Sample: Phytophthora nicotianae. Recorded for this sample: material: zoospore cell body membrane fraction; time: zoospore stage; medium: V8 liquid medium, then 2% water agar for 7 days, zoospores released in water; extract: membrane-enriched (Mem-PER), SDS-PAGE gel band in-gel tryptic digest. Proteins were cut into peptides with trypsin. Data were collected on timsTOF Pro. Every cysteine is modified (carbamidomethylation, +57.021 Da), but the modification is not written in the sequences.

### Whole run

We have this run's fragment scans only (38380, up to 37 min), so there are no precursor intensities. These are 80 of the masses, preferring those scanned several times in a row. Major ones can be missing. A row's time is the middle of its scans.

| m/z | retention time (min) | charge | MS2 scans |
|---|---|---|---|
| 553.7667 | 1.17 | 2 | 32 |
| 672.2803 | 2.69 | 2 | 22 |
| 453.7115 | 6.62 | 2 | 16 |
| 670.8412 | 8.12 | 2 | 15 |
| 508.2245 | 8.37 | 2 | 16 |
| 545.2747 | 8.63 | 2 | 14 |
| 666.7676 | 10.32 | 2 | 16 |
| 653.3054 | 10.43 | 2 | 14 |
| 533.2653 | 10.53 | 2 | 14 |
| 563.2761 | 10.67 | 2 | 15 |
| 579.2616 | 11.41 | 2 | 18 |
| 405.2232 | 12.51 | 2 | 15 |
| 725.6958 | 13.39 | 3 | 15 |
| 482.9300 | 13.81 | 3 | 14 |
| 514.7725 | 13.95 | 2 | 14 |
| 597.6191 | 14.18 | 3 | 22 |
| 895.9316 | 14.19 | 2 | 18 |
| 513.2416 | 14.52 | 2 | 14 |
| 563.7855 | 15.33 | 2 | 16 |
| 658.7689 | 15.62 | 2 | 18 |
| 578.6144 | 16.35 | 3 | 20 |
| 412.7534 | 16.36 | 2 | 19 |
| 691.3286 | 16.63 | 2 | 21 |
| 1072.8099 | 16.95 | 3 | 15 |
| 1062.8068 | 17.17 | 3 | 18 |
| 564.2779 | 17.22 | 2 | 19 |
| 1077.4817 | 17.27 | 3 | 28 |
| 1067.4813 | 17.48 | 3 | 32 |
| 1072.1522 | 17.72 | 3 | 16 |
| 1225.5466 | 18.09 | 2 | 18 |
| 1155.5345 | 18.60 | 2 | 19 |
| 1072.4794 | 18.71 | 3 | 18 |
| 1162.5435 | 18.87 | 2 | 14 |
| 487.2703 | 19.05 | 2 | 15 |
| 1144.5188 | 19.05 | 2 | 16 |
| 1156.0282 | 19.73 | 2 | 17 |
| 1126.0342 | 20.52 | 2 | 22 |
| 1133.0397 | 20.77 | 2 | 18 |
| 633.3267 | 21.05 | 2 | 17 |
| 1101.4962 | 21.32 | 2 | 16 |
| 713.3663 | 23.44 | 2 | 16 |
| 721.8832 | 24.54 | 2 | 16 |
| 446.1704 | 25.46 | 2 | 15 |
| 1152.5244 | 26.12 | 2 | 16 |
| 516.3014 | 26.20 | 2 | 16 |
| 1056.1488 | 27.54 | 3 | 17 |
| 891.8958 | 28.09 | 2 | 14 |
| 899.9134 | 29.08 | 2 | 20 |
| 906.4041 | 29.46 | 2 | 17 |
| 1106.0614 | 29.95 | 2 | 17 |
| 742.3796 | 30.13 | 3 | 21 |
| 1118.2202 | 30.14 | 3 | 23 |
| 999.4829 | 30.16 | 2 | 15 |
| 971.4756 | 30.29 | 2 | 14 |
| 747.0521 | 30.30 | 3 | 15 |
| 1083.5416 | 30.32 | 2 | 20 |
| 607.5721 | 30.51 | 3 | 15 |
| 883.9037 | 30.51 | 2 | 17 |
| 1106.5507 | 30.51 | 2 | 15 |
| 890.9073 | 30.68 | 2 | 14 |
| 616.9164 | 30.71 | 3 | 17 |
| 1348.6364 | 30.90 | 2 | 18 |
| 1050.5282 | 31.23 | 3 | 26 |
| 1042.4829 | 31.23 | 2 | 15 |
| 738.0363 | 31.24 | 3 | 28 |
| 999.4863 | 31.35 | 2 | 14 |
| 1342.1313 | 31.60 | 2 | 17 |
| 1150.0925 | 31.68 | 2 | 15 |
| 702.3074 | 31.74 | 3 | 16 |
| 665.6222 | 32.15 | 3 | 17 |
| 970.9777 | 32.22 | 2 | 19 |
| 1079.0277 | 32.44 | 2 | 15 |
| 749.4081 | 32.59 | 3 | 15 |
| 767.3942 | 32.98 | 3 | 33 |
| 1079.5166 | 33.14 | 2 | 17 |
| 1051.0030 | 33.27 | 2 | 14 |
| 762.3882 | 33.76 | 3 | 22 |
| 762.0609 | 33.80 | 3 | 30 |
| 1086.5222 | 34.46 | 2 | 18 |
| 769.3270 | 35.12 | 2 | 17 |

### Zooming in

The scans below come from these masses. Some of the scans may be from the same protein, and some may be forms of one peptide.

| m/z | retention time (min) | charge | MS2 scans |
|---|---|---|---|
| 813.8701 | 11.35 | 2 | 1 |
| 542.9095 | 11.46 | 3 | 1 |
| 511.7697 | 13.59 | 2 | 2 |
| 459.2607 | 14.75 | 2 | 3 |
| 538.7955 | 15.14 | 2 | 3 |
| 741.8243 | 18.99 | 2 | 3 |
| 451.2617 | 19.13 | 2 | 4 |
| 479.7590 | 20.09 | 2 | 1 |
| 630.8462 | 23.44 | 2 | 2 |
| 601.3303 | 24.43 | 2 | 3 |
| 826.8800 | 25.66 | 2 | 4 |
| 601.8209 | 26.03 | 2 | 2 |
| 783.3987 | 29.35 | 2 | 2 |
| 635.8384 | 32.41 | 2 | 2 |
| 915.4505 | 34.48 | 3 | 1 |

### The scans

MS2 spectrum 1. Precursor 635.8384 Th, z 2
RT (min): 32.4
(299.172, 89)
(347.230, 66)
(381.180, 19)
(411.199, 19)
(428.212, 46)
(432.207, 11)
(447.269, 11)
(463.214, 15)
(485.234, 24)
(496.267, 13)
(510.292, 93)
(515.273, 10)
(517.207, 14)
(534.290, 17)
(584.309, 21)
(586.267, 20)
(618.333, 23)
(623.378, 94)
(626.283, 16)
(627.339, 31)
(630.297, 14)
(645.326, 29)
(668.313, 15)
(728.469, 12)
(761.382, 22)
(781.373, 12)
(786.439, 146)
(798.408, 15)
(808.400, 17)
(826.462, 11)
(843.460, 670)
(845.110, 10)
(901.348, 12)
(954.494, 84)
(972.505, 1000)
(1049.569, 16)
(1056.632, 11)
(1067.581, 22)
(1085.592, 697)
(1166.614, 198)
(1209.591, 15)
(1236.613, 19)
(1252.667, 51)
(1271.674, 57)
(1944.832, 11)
Marked peaks: 299.172 = b3, 347.230 = y3, 428.212 = b4, 485.234 = b5, 510.292 = y4, 534.290 = y9-H2O++, 623.378 = y5, 630.297 = b6-H2O, 761.382 = b7, 786.439 = y6, 843.460 = y7, 954.494 = y8-H2O, 972.505 = y8, 1067.581 = y9-H2O, 1085.592 = y9
Possible peptides:
- NALEGYLYSLK [secure]

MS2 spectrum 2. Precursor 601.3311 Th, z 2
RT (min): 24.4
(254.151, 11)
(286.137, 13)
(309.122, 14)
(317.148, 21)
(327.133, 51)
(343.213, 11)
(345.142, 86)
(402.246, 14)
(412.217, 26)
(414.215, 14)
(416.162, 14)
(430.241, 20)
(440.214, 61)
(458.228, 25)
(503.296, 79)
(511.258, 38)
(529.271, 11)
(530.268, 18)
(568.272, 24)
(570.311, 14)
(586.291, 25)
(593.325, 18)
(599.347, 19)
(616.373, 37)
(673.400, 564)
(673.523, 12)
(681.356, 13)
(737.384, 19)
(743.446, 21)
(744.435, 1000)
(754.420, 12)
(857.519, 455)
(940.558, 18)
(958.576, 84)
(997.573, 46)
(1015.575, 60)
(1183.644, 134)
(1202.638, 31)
Marked peaks: 317.148 = a4, 327.133 = b4-H2O, 345.142 = b4, 402.246 = y3, 440.214 = b5-H2O, 458.228 = b5, 503.296 = y4, 511.258 = b6-H2O, 529.271 = b6, 568.272 = b7-H2O, 586.291 = b7, 599.347 = y5-NH3, 616.373 = y5, 673.400 = y6, 681.356 = b8-H2O, 744.435 = y7, 857.519 = y8, 940.558 = y9-H2O, 958.576 = y9, 997.573 = y10-H2O, 1015.575 = y10
Possible peptides:
- DAGTIAGLTVQR [secure]

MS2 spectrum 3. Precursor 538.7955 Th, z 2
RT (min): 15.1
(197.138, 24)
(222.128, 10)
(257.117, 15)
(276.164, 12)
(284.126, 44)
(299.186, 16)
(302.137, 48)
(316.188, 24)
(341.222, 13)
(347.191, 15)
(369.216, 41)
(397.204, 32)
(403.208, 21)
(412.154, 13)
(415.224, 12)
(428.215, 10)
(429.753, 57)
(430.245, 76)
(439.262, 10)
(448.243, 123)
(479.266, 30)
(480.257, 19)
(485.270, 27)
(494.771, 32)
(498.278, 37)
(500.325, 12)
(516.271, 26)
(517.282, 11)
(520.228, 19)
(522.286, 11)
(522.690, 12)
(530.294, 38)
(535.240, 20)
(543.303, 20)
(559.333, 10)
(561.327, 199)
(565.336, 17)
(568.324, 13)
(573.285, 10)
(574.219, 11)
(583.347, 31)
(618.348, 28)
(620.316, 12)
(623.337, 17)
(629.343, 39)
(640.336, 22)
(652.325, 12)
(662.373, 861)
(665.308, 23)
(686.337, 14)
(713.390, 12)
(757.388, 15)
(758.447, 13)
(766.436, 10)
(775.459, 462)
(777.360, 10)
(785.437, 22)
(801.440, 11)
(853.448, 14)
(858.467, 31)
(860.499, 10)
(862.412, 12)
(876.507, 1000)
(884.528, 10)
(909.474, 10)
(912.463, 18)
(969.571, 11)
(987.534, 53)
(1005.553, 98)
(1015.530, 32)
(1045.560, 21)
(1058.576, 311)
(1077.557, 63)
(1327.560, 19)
Marked peaks: 284.126 = b3-H2O, 302.137 = b3, 316.188 = internal TIT, 347.191 = y3, 415.224 = b4, 429.753 = y8-H2O++, 430.245 = y8-NH3++, 448.243 = y4, 494.771 = y9-NH3++, 516.271 = b5, 561.327 = y5, 662.373 = y6, 775.459 = y7, 801.440 = b8, 876.507 = y8, 912.463 = b9-H2O, 987.534 = y9-H2O, 1005.553 = y9
Possible peptides:
- AETITITAEK [secure]

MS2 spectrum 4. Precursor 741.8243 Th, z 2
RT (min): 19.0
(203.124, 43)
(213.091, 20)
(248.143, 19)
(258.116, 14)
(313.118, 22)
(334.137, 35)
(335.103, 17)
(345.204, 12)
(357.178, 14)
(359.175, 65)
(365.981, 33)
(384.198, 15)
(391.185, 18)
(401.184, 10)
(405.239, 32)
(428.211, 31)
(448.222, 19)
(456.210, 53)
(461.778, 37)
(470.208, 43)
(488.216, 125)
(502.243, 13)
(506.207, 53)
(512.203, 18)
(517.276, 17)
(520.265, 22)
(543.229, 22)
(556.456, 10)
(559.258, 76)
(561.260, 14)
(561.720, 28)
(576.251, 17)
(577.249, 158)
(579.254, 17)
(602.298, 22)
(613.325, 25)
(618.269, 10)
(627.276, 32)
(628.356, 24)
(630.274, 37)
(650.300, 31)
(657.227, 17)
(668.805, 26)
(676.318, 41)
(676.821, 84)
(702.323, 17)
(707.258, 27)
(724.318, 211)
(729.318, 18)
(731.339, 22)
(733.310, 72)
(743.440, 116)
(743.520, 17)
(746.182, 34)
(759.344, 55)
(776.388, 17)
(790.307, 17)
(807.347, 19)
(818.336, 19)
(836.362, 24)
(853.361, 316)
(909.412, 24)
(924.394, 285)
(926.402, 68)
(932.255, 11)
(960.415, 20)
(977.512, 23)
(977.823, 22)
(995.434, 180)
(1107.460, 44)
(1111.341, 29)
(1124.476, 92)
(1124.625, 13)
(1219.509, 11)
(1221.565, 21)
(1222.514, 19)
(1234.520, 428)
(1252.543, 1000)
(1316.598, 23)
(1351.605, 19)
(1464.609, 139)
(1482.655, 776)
Marked peaks: 203.124 = a2, 357.178 = internal VQE, 359.175 = b3, 391.185 = y3, 470.208 = b4-H2O, 488.216 = b4, 506.207 = y4, 559.258 = b5, 577.249 = y5, 618.269 = y11-NH3++, 724.318 = y6, 731.339 = a7, 733.310 = p-NH3++, 759.344 = b7, 853.361 = y7, 924.394 = y8, 960.415 = b9-NH3, 995.434 = y9, 1107.460 = y10-NH3, 1124.476 = y10, 1234.520 = y11-H2O, 1252.543 = y11, 1351.605 = y12, 1482.655 = p
Possible peptides:
- MVQEAAEFADEDK [secure]

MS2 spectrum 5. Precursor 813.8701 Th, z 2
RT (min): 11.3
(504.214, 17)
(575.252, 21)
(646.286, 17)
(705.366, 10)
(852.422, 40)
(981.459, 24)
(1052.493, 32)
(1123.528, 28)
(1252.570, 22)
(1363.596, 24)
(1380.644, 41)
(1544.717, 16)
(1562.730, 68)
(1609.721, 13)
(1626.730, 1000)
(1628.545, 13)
Marked peaks: 504.214 = b4, 575.252 = b5, 646.286 = b6, 852.422 = y7, 981.459 = y8, 1052.493 = y9, 1123.528 = y10, 1252.570 = y11, 1363.596 = y12-NH3, 1380.644 = y12, 1626.730 = p
Possible peptides:
- M[Oxidation]VQEAAEFADEDKK [probable]

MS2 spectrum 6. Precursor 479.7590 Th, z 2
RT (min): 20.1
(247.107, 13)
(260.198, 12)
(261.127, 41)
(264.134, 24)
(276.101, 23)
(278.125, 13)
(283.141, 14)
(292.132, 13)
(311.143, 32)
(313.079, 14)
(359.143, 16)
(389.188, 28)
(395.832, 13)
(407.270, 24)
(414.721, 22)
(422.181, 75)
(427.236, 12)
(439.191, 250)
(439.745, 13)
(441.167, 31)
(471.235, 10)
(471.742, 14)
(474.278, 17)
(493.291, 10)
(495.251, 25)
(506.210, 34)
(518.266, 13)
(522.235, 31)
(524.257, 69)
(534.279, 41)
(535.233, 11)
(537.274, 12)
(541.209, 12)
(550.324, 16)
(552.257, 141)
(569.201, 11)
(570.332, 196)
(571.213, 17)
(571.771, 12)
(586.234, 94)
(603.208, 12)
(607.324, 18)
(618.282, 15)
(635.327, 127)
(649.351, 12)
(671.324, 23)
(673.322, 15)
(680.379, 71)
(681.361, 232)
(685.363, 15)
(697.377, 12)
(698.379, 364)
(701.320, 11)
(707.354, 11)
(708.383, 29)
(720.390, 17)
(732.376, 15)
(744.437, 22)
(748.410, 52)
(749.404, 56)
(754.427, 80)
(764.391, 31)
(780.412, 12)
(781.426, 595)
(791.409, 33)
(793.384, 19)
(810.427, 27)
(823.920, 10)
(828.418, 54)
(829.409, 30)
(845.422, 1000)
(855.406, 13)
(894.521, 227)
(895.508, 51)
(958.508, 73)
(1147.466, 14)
Marked peaks: 260.198 = y2, 261.127 = b2, 264.134 = internal QY-CO, 276.101 = internal M[Oxidation]Q, 292.132 = internal QY, 311.143 = internal YF, 389.188 = b3, 407.270 = y3, 471.235 = p-NH3++, 524.257 = a4, 535.233 = b4-NH3, 552.257 = b4, 570.332 = y4, 586.234 = internal M[Oxidation]QYF, 681.361 = y5-NH3, 698.379 = y5, 748.410 = b6-CH4SO, 781.426 = y6-CH4SO, 845.422 = y6, 958.508 = p
Possible peptides:
- IM[Oxidation]QYFIK [secure]

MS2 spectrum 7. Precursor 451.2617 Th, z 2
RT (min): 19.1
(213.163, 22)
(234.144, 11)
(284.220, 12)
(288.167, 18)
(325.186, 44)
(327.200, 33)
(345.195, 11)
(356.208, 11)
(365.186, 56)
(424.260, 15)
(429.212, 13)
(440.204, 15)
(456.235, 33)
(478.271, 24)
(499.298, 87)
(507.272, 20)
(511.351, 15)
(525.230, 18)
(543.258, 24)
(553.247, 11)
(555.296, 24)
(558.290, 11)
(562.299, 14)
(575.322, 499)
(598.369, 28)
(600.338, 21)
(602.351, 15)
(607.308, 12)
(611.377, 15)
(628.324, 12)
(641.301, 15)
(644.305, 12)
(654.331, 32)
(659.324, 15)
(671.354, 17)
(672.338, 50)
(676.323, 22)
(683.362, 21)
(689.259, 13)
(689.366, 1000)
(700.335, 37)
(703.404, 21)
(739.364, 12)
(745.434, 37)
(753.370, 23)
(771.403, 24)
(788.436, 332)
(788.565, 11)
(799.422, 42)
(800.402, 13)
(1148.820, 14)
Marked peaks: 213.163 = b2, 234.144 = y2, 288.167 = y5++, 325.186 = internal NPI, 327.200 = b3, 365.186 = y3, 424.260 = b4, 478.271 = y4, 558.290 = y5-NH3, 575.322 = y5, 671.354 = y6-H2O, 672.338 = y6-NH3, 689.366 = y6, 771.403 = y7-NH3, 788.436 = y7
Possible peptides:
- LVNPIMSK [secure]

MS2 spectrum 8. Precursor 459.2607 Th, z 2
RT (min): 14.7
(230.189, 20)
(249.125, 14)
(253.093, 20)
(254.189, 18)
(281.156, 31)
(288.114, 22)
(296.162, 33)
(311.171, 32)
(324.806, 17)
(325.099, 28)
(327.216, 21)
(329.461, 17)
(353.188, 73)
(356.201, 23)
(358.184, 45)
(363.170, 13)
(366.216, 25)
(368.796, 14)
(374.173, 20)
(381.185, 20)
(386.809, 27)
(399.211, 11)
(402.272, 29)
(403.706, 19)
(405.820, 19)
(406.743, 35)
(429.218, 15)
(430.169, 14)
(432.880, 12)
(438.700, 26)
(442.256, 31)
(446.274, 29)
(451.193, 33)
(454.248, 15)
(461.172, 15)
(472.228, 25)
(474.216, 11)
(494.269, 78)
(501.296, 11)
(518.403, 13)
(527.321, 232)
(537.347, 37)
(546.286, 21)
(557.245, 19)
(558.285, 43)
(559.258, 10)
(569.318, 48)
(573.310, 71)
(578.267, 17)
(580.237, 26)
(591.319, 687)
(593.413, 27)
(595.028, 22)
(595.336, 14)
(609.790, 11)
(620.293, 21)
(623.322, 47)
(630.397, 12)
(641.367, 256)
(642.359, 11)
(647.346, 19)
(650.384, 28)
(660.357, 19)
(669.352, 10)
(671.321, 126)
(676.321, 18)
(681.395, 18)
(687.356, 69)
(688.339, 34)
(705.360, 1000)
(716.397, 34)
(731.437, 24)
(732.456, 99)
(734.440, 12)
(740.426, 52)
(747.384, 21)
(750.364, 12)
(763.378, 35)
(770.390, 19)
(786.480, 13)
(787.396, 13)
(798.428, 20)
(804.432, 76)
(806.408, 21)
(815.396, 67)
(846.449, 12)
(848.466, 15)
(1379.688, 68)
Against scan 7, this peptide measures about 16.00 Da heavier. Shifted by that mass, divided by the ion's charge: that scan's y3 to 381.185, y4 to 494.269, y5 to 591.319, y5++ to 296.162, y6 to 705.360.
Marked peaks: 296.162 = y5++, 311.171 = internal VNP, 353.188 = y6++, 358.184 = internal PIM[Oxidation], 363.170 = y3-H2O, 381.185 = y3, 472.228 = internal NPIM[Oxidation], 494.269 = y4, 527.321 = y5-CH4SO, 537.347 = b5, 573.310 = y5-H2O, 591.319 = y5, 641.367 = y6-CH4SO, 687.356 = y6-H2O, 688.339 = y6-NH3, 705.360 = y6, 787.396 = y7-NH3, 804.432 = y7
Possible peptides:
- LVNPIM[Oxidation]SK [secure]

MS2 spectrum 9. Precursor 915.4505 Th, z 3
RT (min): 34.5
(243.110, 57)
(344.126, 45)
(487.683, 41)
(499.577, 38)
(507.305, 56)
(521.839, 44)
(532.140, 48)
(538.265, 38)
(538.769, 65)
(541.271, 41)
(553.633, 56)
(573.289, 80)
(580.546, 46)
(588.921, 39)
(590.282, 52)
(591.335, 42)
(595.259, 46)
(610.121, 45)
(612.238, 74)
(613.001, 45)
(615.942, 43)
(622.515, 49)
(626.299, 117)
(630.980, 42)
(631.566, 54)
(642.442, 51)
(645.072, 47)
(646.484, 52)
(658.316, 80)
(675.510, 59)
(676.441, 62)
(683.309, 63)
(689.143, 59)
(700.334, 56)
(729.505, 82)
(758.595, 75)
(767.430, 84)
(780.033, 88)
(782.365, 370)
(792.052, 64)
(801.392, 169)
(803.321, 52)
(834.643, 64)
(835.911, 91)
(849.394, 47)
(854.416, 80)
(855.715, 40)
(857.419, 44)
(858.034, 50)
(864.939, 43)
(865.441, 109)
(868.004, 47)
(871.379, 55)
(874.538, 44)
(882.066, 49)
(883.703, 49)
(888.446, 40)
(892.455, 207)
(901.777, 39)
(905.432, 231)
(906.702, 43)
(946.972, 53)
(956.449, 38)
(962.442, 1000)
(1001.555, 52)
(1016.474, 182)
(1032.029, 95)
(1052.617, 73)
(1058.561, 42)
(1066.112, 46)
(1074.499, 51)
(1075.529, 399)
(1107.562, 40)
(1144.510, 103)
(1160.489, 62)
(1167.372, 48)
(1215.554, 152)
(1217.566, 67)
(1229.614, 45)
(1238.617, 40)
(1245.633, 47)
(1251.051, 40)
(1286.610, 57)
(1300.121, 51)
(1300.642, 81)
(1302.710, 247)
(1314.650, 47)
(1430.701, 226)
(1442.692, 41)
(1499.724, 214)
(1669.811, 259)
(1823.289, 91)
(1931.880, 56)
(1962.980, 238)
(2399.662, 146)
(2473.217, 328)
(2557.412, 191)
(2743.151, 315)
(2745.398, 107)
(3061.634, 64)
Marked peaks: 243.110 = internal QGG, 538.265 = y10++, 573.289 = y5-H2O, 683.309 = b7, 782.365 = b8, 864.939 = y18++, 905.432 = y8, 962.442 = y9, 1016.474 = b10, 1075.529 = y10, 1144.510 = b12, 1215.554 = b13, 1245.633 = y12, 1314.650 = b14, 1430.701 = y14, 1442.692 = b15, 1499.724 = b16, 1669.811 = b18, 1962.980 = y20
Possible peptides:
- GVNPDEAVAYGAAVQGGILGGEQDDLTK [probable]

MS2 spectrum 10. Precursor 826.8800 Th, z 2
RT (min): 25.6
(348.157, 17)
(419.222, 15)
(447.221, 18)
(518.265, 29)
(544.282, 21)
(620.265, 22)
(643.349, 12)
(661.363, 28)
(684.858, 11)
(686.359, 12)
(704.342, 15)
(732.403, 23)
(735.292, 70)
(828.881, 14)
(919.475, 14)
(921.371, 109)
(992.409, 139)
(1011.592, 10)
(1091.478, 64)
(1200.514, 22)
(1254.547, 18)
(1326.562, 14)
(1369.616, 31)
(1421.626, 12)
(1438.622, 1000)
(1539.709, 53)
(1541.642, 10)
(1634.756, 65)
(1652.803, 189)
Marked peaks: 348.157 = internal PSY, 518.265 = internal PSYVA, 544.282 = b5-H2O, 620.265 = y5, 643.349 = b6-H2O, 661.363 = b6, 704.342 = internal PSYVAW, 735.292 = y6, 921.371 = y7, 992.409 = y8, 1091.478 = y9, 1254.547 = y10, 1438.622 = y12
Possible peptides:
- ITPSYVAWDSNDER [secure]

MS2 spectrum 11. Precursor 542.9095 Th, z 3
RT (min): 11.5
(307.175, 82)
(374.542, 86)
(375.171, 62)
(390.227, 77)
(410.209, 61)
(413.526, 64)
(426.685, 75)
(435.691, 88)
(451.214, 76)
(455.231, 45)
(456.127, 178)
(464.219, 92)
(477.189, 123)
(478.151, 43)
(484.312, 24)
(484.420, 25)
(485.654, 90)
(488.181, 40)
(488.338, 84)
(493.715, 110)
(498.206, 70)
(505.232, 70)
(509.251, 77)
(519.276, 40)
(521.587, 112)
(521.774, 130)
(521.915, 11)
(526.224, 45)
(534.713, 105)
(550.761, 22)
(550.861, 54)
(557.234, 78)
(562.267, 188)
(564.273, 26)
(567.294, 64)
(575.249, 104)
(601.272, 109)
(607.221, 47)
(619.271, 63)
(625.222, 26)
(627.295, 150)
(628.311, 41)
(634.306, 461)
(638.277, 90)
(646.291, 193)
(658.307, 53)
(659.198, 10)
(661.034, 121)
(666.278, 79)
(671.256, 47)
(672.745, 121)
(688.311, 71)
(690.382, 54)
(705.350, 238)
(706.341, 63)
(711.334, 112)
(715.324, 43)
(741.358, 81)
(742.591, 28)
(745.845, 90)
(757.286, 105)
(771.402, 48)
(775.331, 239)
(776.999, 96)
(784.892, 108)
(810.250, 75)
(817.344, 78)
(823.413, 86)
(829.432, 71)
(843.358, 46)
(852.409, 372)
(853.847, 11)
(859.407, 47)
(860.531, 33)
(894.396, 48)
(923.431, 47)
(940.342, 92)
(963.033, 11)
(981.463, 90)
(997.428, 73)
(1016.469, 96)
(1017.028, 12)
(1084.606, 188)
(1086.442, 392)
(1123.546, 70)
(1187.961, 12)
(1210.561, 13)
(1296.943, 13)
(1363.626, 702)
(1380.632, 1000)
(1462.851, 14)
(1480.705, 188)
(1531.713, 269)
Same neutral mass as scan 5, at another charge and at about the same time. Shared peaks include that scan's b5, b6, y7, y8, y10 and y12.
Marked peaks: 375.171 = b3, 390.227 = y3, 519.276 = y4, 521.587 = p-CH4SO+++, 557.234 = b5-H2O, 562.267 = y10++, 575.249 = b5, 634.306 = y5, 646.291 = b6, 688.311 = y6-NH3, 705.350 = y6, 711.334 = b7-CH4SO, 775.331 = b7, 852.409 = y7, 981.463 = y8, 1123.546 = y10, 1363.626 = y12-NH3, 1380.632 = y12
Possible peptides:
- M[Oxidation]VQEAAEFADEDKK [probable]

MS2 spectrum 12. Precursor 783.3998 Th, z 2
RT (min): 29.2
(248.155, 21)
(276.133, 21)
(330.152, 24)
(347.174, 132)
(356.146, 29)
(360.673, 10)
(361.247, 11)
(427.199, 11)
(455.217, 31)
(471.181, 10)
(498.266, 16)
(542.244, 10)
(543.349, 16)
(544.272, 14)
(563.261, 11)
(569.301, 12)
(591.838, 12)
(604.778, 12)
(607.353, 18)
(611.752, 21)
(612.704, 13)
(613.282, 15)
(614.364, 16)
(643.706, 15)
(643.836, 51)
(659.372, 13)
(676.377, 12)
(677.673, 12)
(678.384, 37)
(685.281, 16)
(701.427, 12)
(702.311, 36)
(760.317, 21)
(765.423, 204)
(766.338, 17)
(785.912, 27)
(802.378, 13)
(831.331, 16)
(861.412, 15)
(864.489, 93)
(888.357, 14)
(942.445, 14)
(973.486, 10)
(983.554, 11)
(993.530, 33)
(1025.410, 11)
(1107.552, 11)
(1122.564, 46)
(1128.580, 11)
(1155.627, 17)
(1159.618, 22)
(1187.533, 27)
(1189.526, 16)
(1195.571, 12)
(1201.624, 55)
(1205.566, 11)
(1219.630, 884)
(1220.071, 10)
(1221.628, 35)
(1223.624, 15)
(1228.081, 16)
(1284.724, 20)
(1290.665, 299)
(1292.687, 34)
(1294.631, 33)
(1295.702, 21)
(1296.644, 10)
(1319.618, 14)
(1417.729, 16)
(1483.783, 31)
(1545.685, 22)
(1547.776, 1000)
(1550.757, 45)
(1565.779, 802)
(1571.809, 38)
Marked peaks: 276.133 = b2, 347.174 = b3, 356.146 = internal PEE, 361.247 = y3, 427.199 = b4-NH3, 455.217 = internal PEEV, 542.244 = internal PEEVS, 543.349 = y5-CH4SO, 607.353 = y5, 613.282 = internal PEEVSA, 678.384 = y6, 685.281 = b6-NH3, 702.311 = b6, 765.423 = y7, 864.489 = y8, 993.530 = y9, 1122.564 = y10, 1155.627 = y11-CH4SO, 1187.533 = b11-H2O, 1201.624 = y11-H2O, 1205.566 = b11, 1219.630 = y11, 1290.665 = y12
Possible peptides:
- QFAPEEVSAM[Oxidation]VLTK [secure]

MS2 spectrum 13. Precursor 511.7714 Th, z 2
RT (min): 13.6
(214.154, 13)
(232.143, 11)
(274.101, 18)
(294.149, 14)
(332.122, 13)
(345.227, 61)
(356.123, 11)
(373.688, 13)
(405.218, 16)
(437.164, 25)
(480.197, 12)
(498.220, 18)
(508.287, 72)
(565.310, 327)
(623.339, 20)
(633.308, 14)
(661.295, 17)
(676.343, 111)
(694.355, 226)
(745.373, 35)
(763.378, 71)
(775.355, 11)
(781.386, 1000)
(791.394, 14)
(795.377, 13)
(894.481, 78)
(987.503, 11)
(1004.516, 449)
Marked peaks: 214.154 = a2, 232.143 = y2, 345.227 = y3, 498.220 = b5-NH3, 508.287 = y4, 565.310 = y5, 661.295 = b6-NH3, 676.343 = y6-H2O, 694.355 = y6, 763.378 = y7-H2O, 781.386 = y7, 791.394 = b7, 894.481 = y8
Possible peptides:
- QISEGYIGR [secure]

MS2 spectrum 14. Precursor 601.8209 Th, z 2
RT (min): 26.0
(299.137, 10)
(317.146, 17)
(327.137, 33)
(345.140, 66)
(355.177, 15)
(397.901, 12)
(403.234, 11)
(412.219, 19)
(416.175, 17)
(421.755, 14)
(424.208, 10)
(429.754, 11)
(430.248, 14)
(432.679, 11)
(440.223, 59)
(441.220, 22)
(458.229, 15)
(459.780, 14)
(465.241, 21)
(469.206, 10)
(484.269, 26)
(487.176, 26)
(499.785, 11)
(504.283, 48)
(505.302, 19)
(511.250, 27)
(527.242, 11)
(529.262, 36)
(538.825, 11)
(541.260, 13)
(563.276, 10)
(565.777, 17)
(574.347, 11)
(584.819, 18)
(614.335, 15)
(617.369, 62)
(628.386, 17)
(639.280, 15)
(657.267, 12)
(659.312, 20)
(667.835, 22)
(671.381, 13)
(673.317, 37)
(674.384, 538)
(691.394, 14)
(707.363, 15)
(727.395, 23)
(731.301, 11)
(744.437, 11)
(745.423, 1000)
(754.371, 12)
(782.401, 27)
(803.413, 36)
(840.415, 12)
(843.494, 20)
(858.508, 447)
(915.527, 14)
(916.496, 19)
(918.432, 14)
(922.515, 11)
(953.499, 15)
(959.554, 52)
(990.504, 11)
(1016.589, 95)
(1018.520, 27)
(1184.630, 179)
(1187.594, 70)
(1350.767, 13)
Relative to scan 2, the neutral mass is about 0.98 Da heavier. Recurring here: scan 2's b4, b5 and b6. Moved by the same mass: that scan's y3 to 403.234, y4 to 504.283, y6 to 674.384, y7 to 745.423, y8 to 858.508.
Marked peaks: 317.146 = a4, 345.140 = b4, 403.234 = y3, 429.754 = y8++, 458.229 = b5, 499.785 = y10-H2O++, 504.283 = y4, 511.250 = b6-H2O, 529.262 = b6, 617.369 = y5, 674.384 = y6, 745.423 = y7, 782.401 = b9-H2O, 858.508 = y8, 959.554 = y9, 1016.589 = y10
Possible peptides:
- DAGTIAGLTVQ[Deamidated]R [secure]

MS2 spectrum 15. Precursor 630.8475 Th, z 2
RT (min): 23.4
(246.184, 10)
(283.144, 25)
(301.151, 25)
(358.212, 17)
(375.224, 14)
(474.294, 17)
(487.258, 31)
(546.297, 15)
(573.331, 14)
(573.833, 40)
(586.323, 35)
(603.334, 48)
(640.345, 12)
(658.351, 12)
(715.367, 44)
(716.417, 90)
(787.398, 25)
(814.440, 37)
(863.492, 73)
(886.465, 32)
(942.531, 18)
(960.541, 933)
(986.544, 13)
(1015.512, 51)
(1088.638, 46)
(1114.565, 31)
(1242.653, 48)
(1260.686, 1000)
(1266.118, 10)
Marked peaks: 246.184 = y2, 283.144 = b3-H2O, 301.151 = b3, 358.212 = internal PFI, 375.224 = y3, 474.294 = y4, 487.258 = internal PFIE, 573.331 = y10++, 586.323 = internal PFIEV, 603.334 = y5, 640.345 = b6-H2O, 658.351 = b6, 715.367 = internal PFIEVE, 716.417 = y6, 787.398 = b7, 863.492 = y7, 886.465 = b8, 942.531 = y8-H2O, 960.541 = y8, 1015.512 = b9, 1088.638 = y9, 1114.565 = b10, 1260.686 = p
Possible peptides:
- DGKPFIEVEVK [secure]

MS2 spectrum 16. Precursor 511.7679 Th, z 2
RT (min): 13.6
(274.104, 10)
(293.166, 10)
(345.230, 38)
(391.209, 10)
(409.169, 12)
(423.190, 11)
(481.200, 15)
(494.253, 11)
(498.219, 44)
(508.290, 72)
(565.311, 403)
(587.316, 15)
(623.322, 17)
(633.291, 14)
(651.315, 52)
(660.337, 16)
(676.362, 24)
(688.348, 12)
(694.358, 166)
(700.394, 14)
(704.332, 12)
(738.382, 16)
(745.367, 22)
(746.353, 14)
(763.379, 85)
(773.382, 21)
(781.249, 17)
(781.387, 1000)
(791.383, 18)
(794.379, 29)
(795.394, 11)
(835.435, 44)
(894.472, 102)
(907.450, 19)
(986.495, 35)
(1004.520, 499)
The same precursor as scan 13 and at about the same time. Shared peaks include scan 13's y3, y4, y5, y6, y7 and y8.
Marked peaks: 274.104 = internal SEG, 345.230 = y3, 498.219 = b5-NH3, 508.290 = y4, 565.311 = y5, 694.358 = y6, 763.379 = y7-H2O, 773.382 = b7-H2O, 781.387 = y7, 894.472 = y8
Possible peptides:
- QISEGYIGR [secure]

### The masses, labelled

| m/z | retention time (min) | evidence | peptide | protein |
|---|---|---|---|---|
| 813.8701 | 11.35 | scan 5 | M[Oxidation]VQEAAEFADEDKK | Luminal-binding protein (W2LNS6) |
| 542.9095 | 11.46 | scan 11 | M[Oxidation]VQEAAEFADEDKK | Luminal-binding protein (W2LNS6) |
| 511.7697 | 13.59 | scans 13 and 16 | QISEGYIGR | Luminal-binding protein (W2LNS6) |
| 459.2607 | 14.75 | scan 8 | LVNPIM[Oxidation]SK | Luminal-binding protein (W2LNS6) |
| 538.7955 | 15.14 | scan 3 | AETITITAEK | Luminal-binding protein (W2LNS6) |
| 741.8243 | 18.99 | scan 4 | MVQEAAEFADEDK | Luminal-binding protein (W2LNS6) |
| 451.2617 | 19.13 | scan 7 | LVNPIMSK | Luminal-binding protein (W2LNS6) |
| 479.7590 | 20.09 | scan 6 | IM[Oxidation]QYFIK | Luminal-binding protein (W2LNS6) |
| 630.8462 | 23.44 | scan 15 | DGKPFIEVEVK | Luminal-binding protein (W2LNS6) |
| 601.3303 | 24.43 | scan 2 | DAGTIAGLTVQR | Luminal-binding protein (W2LNS6) |
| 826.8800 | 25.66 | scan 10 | ITPSYVAWDSNDER | Luminal-binding protein (W2LNS6) |
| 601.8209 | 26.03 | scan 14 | DAGTIAGLTVQ[Deamidated]R | Luminal-binding protein (W2LNS6) |
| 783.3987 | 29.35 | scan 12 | QFAPEEVSAM[Oxidation]VLTK | Luminal-binding protein (W2LNS6) |
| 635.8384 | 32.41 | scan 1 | NALEGYLYSLK | Luminal-binding protein (W2LNS6) |
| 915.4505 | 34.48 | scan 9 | GVNPDEAVAYGAAVQGGILGGEQDDLTK | Luminal-binding protein (W2LNS6) |

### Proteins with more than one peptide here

- Scans 1, 2, 3, 4, 5, 6, 7, 8, 9, 10, 11, 12, 13, 14, 15 and 16: 12 peptides of Luminal-binding protein (L914_04062, W2LNS6). These scans cover residues 62-75, 124-134, 139-152, 155-163, 186-197, 263-269, 388-415, 524-533, 544-557, 566-576 and 627-634 of its 658 residues.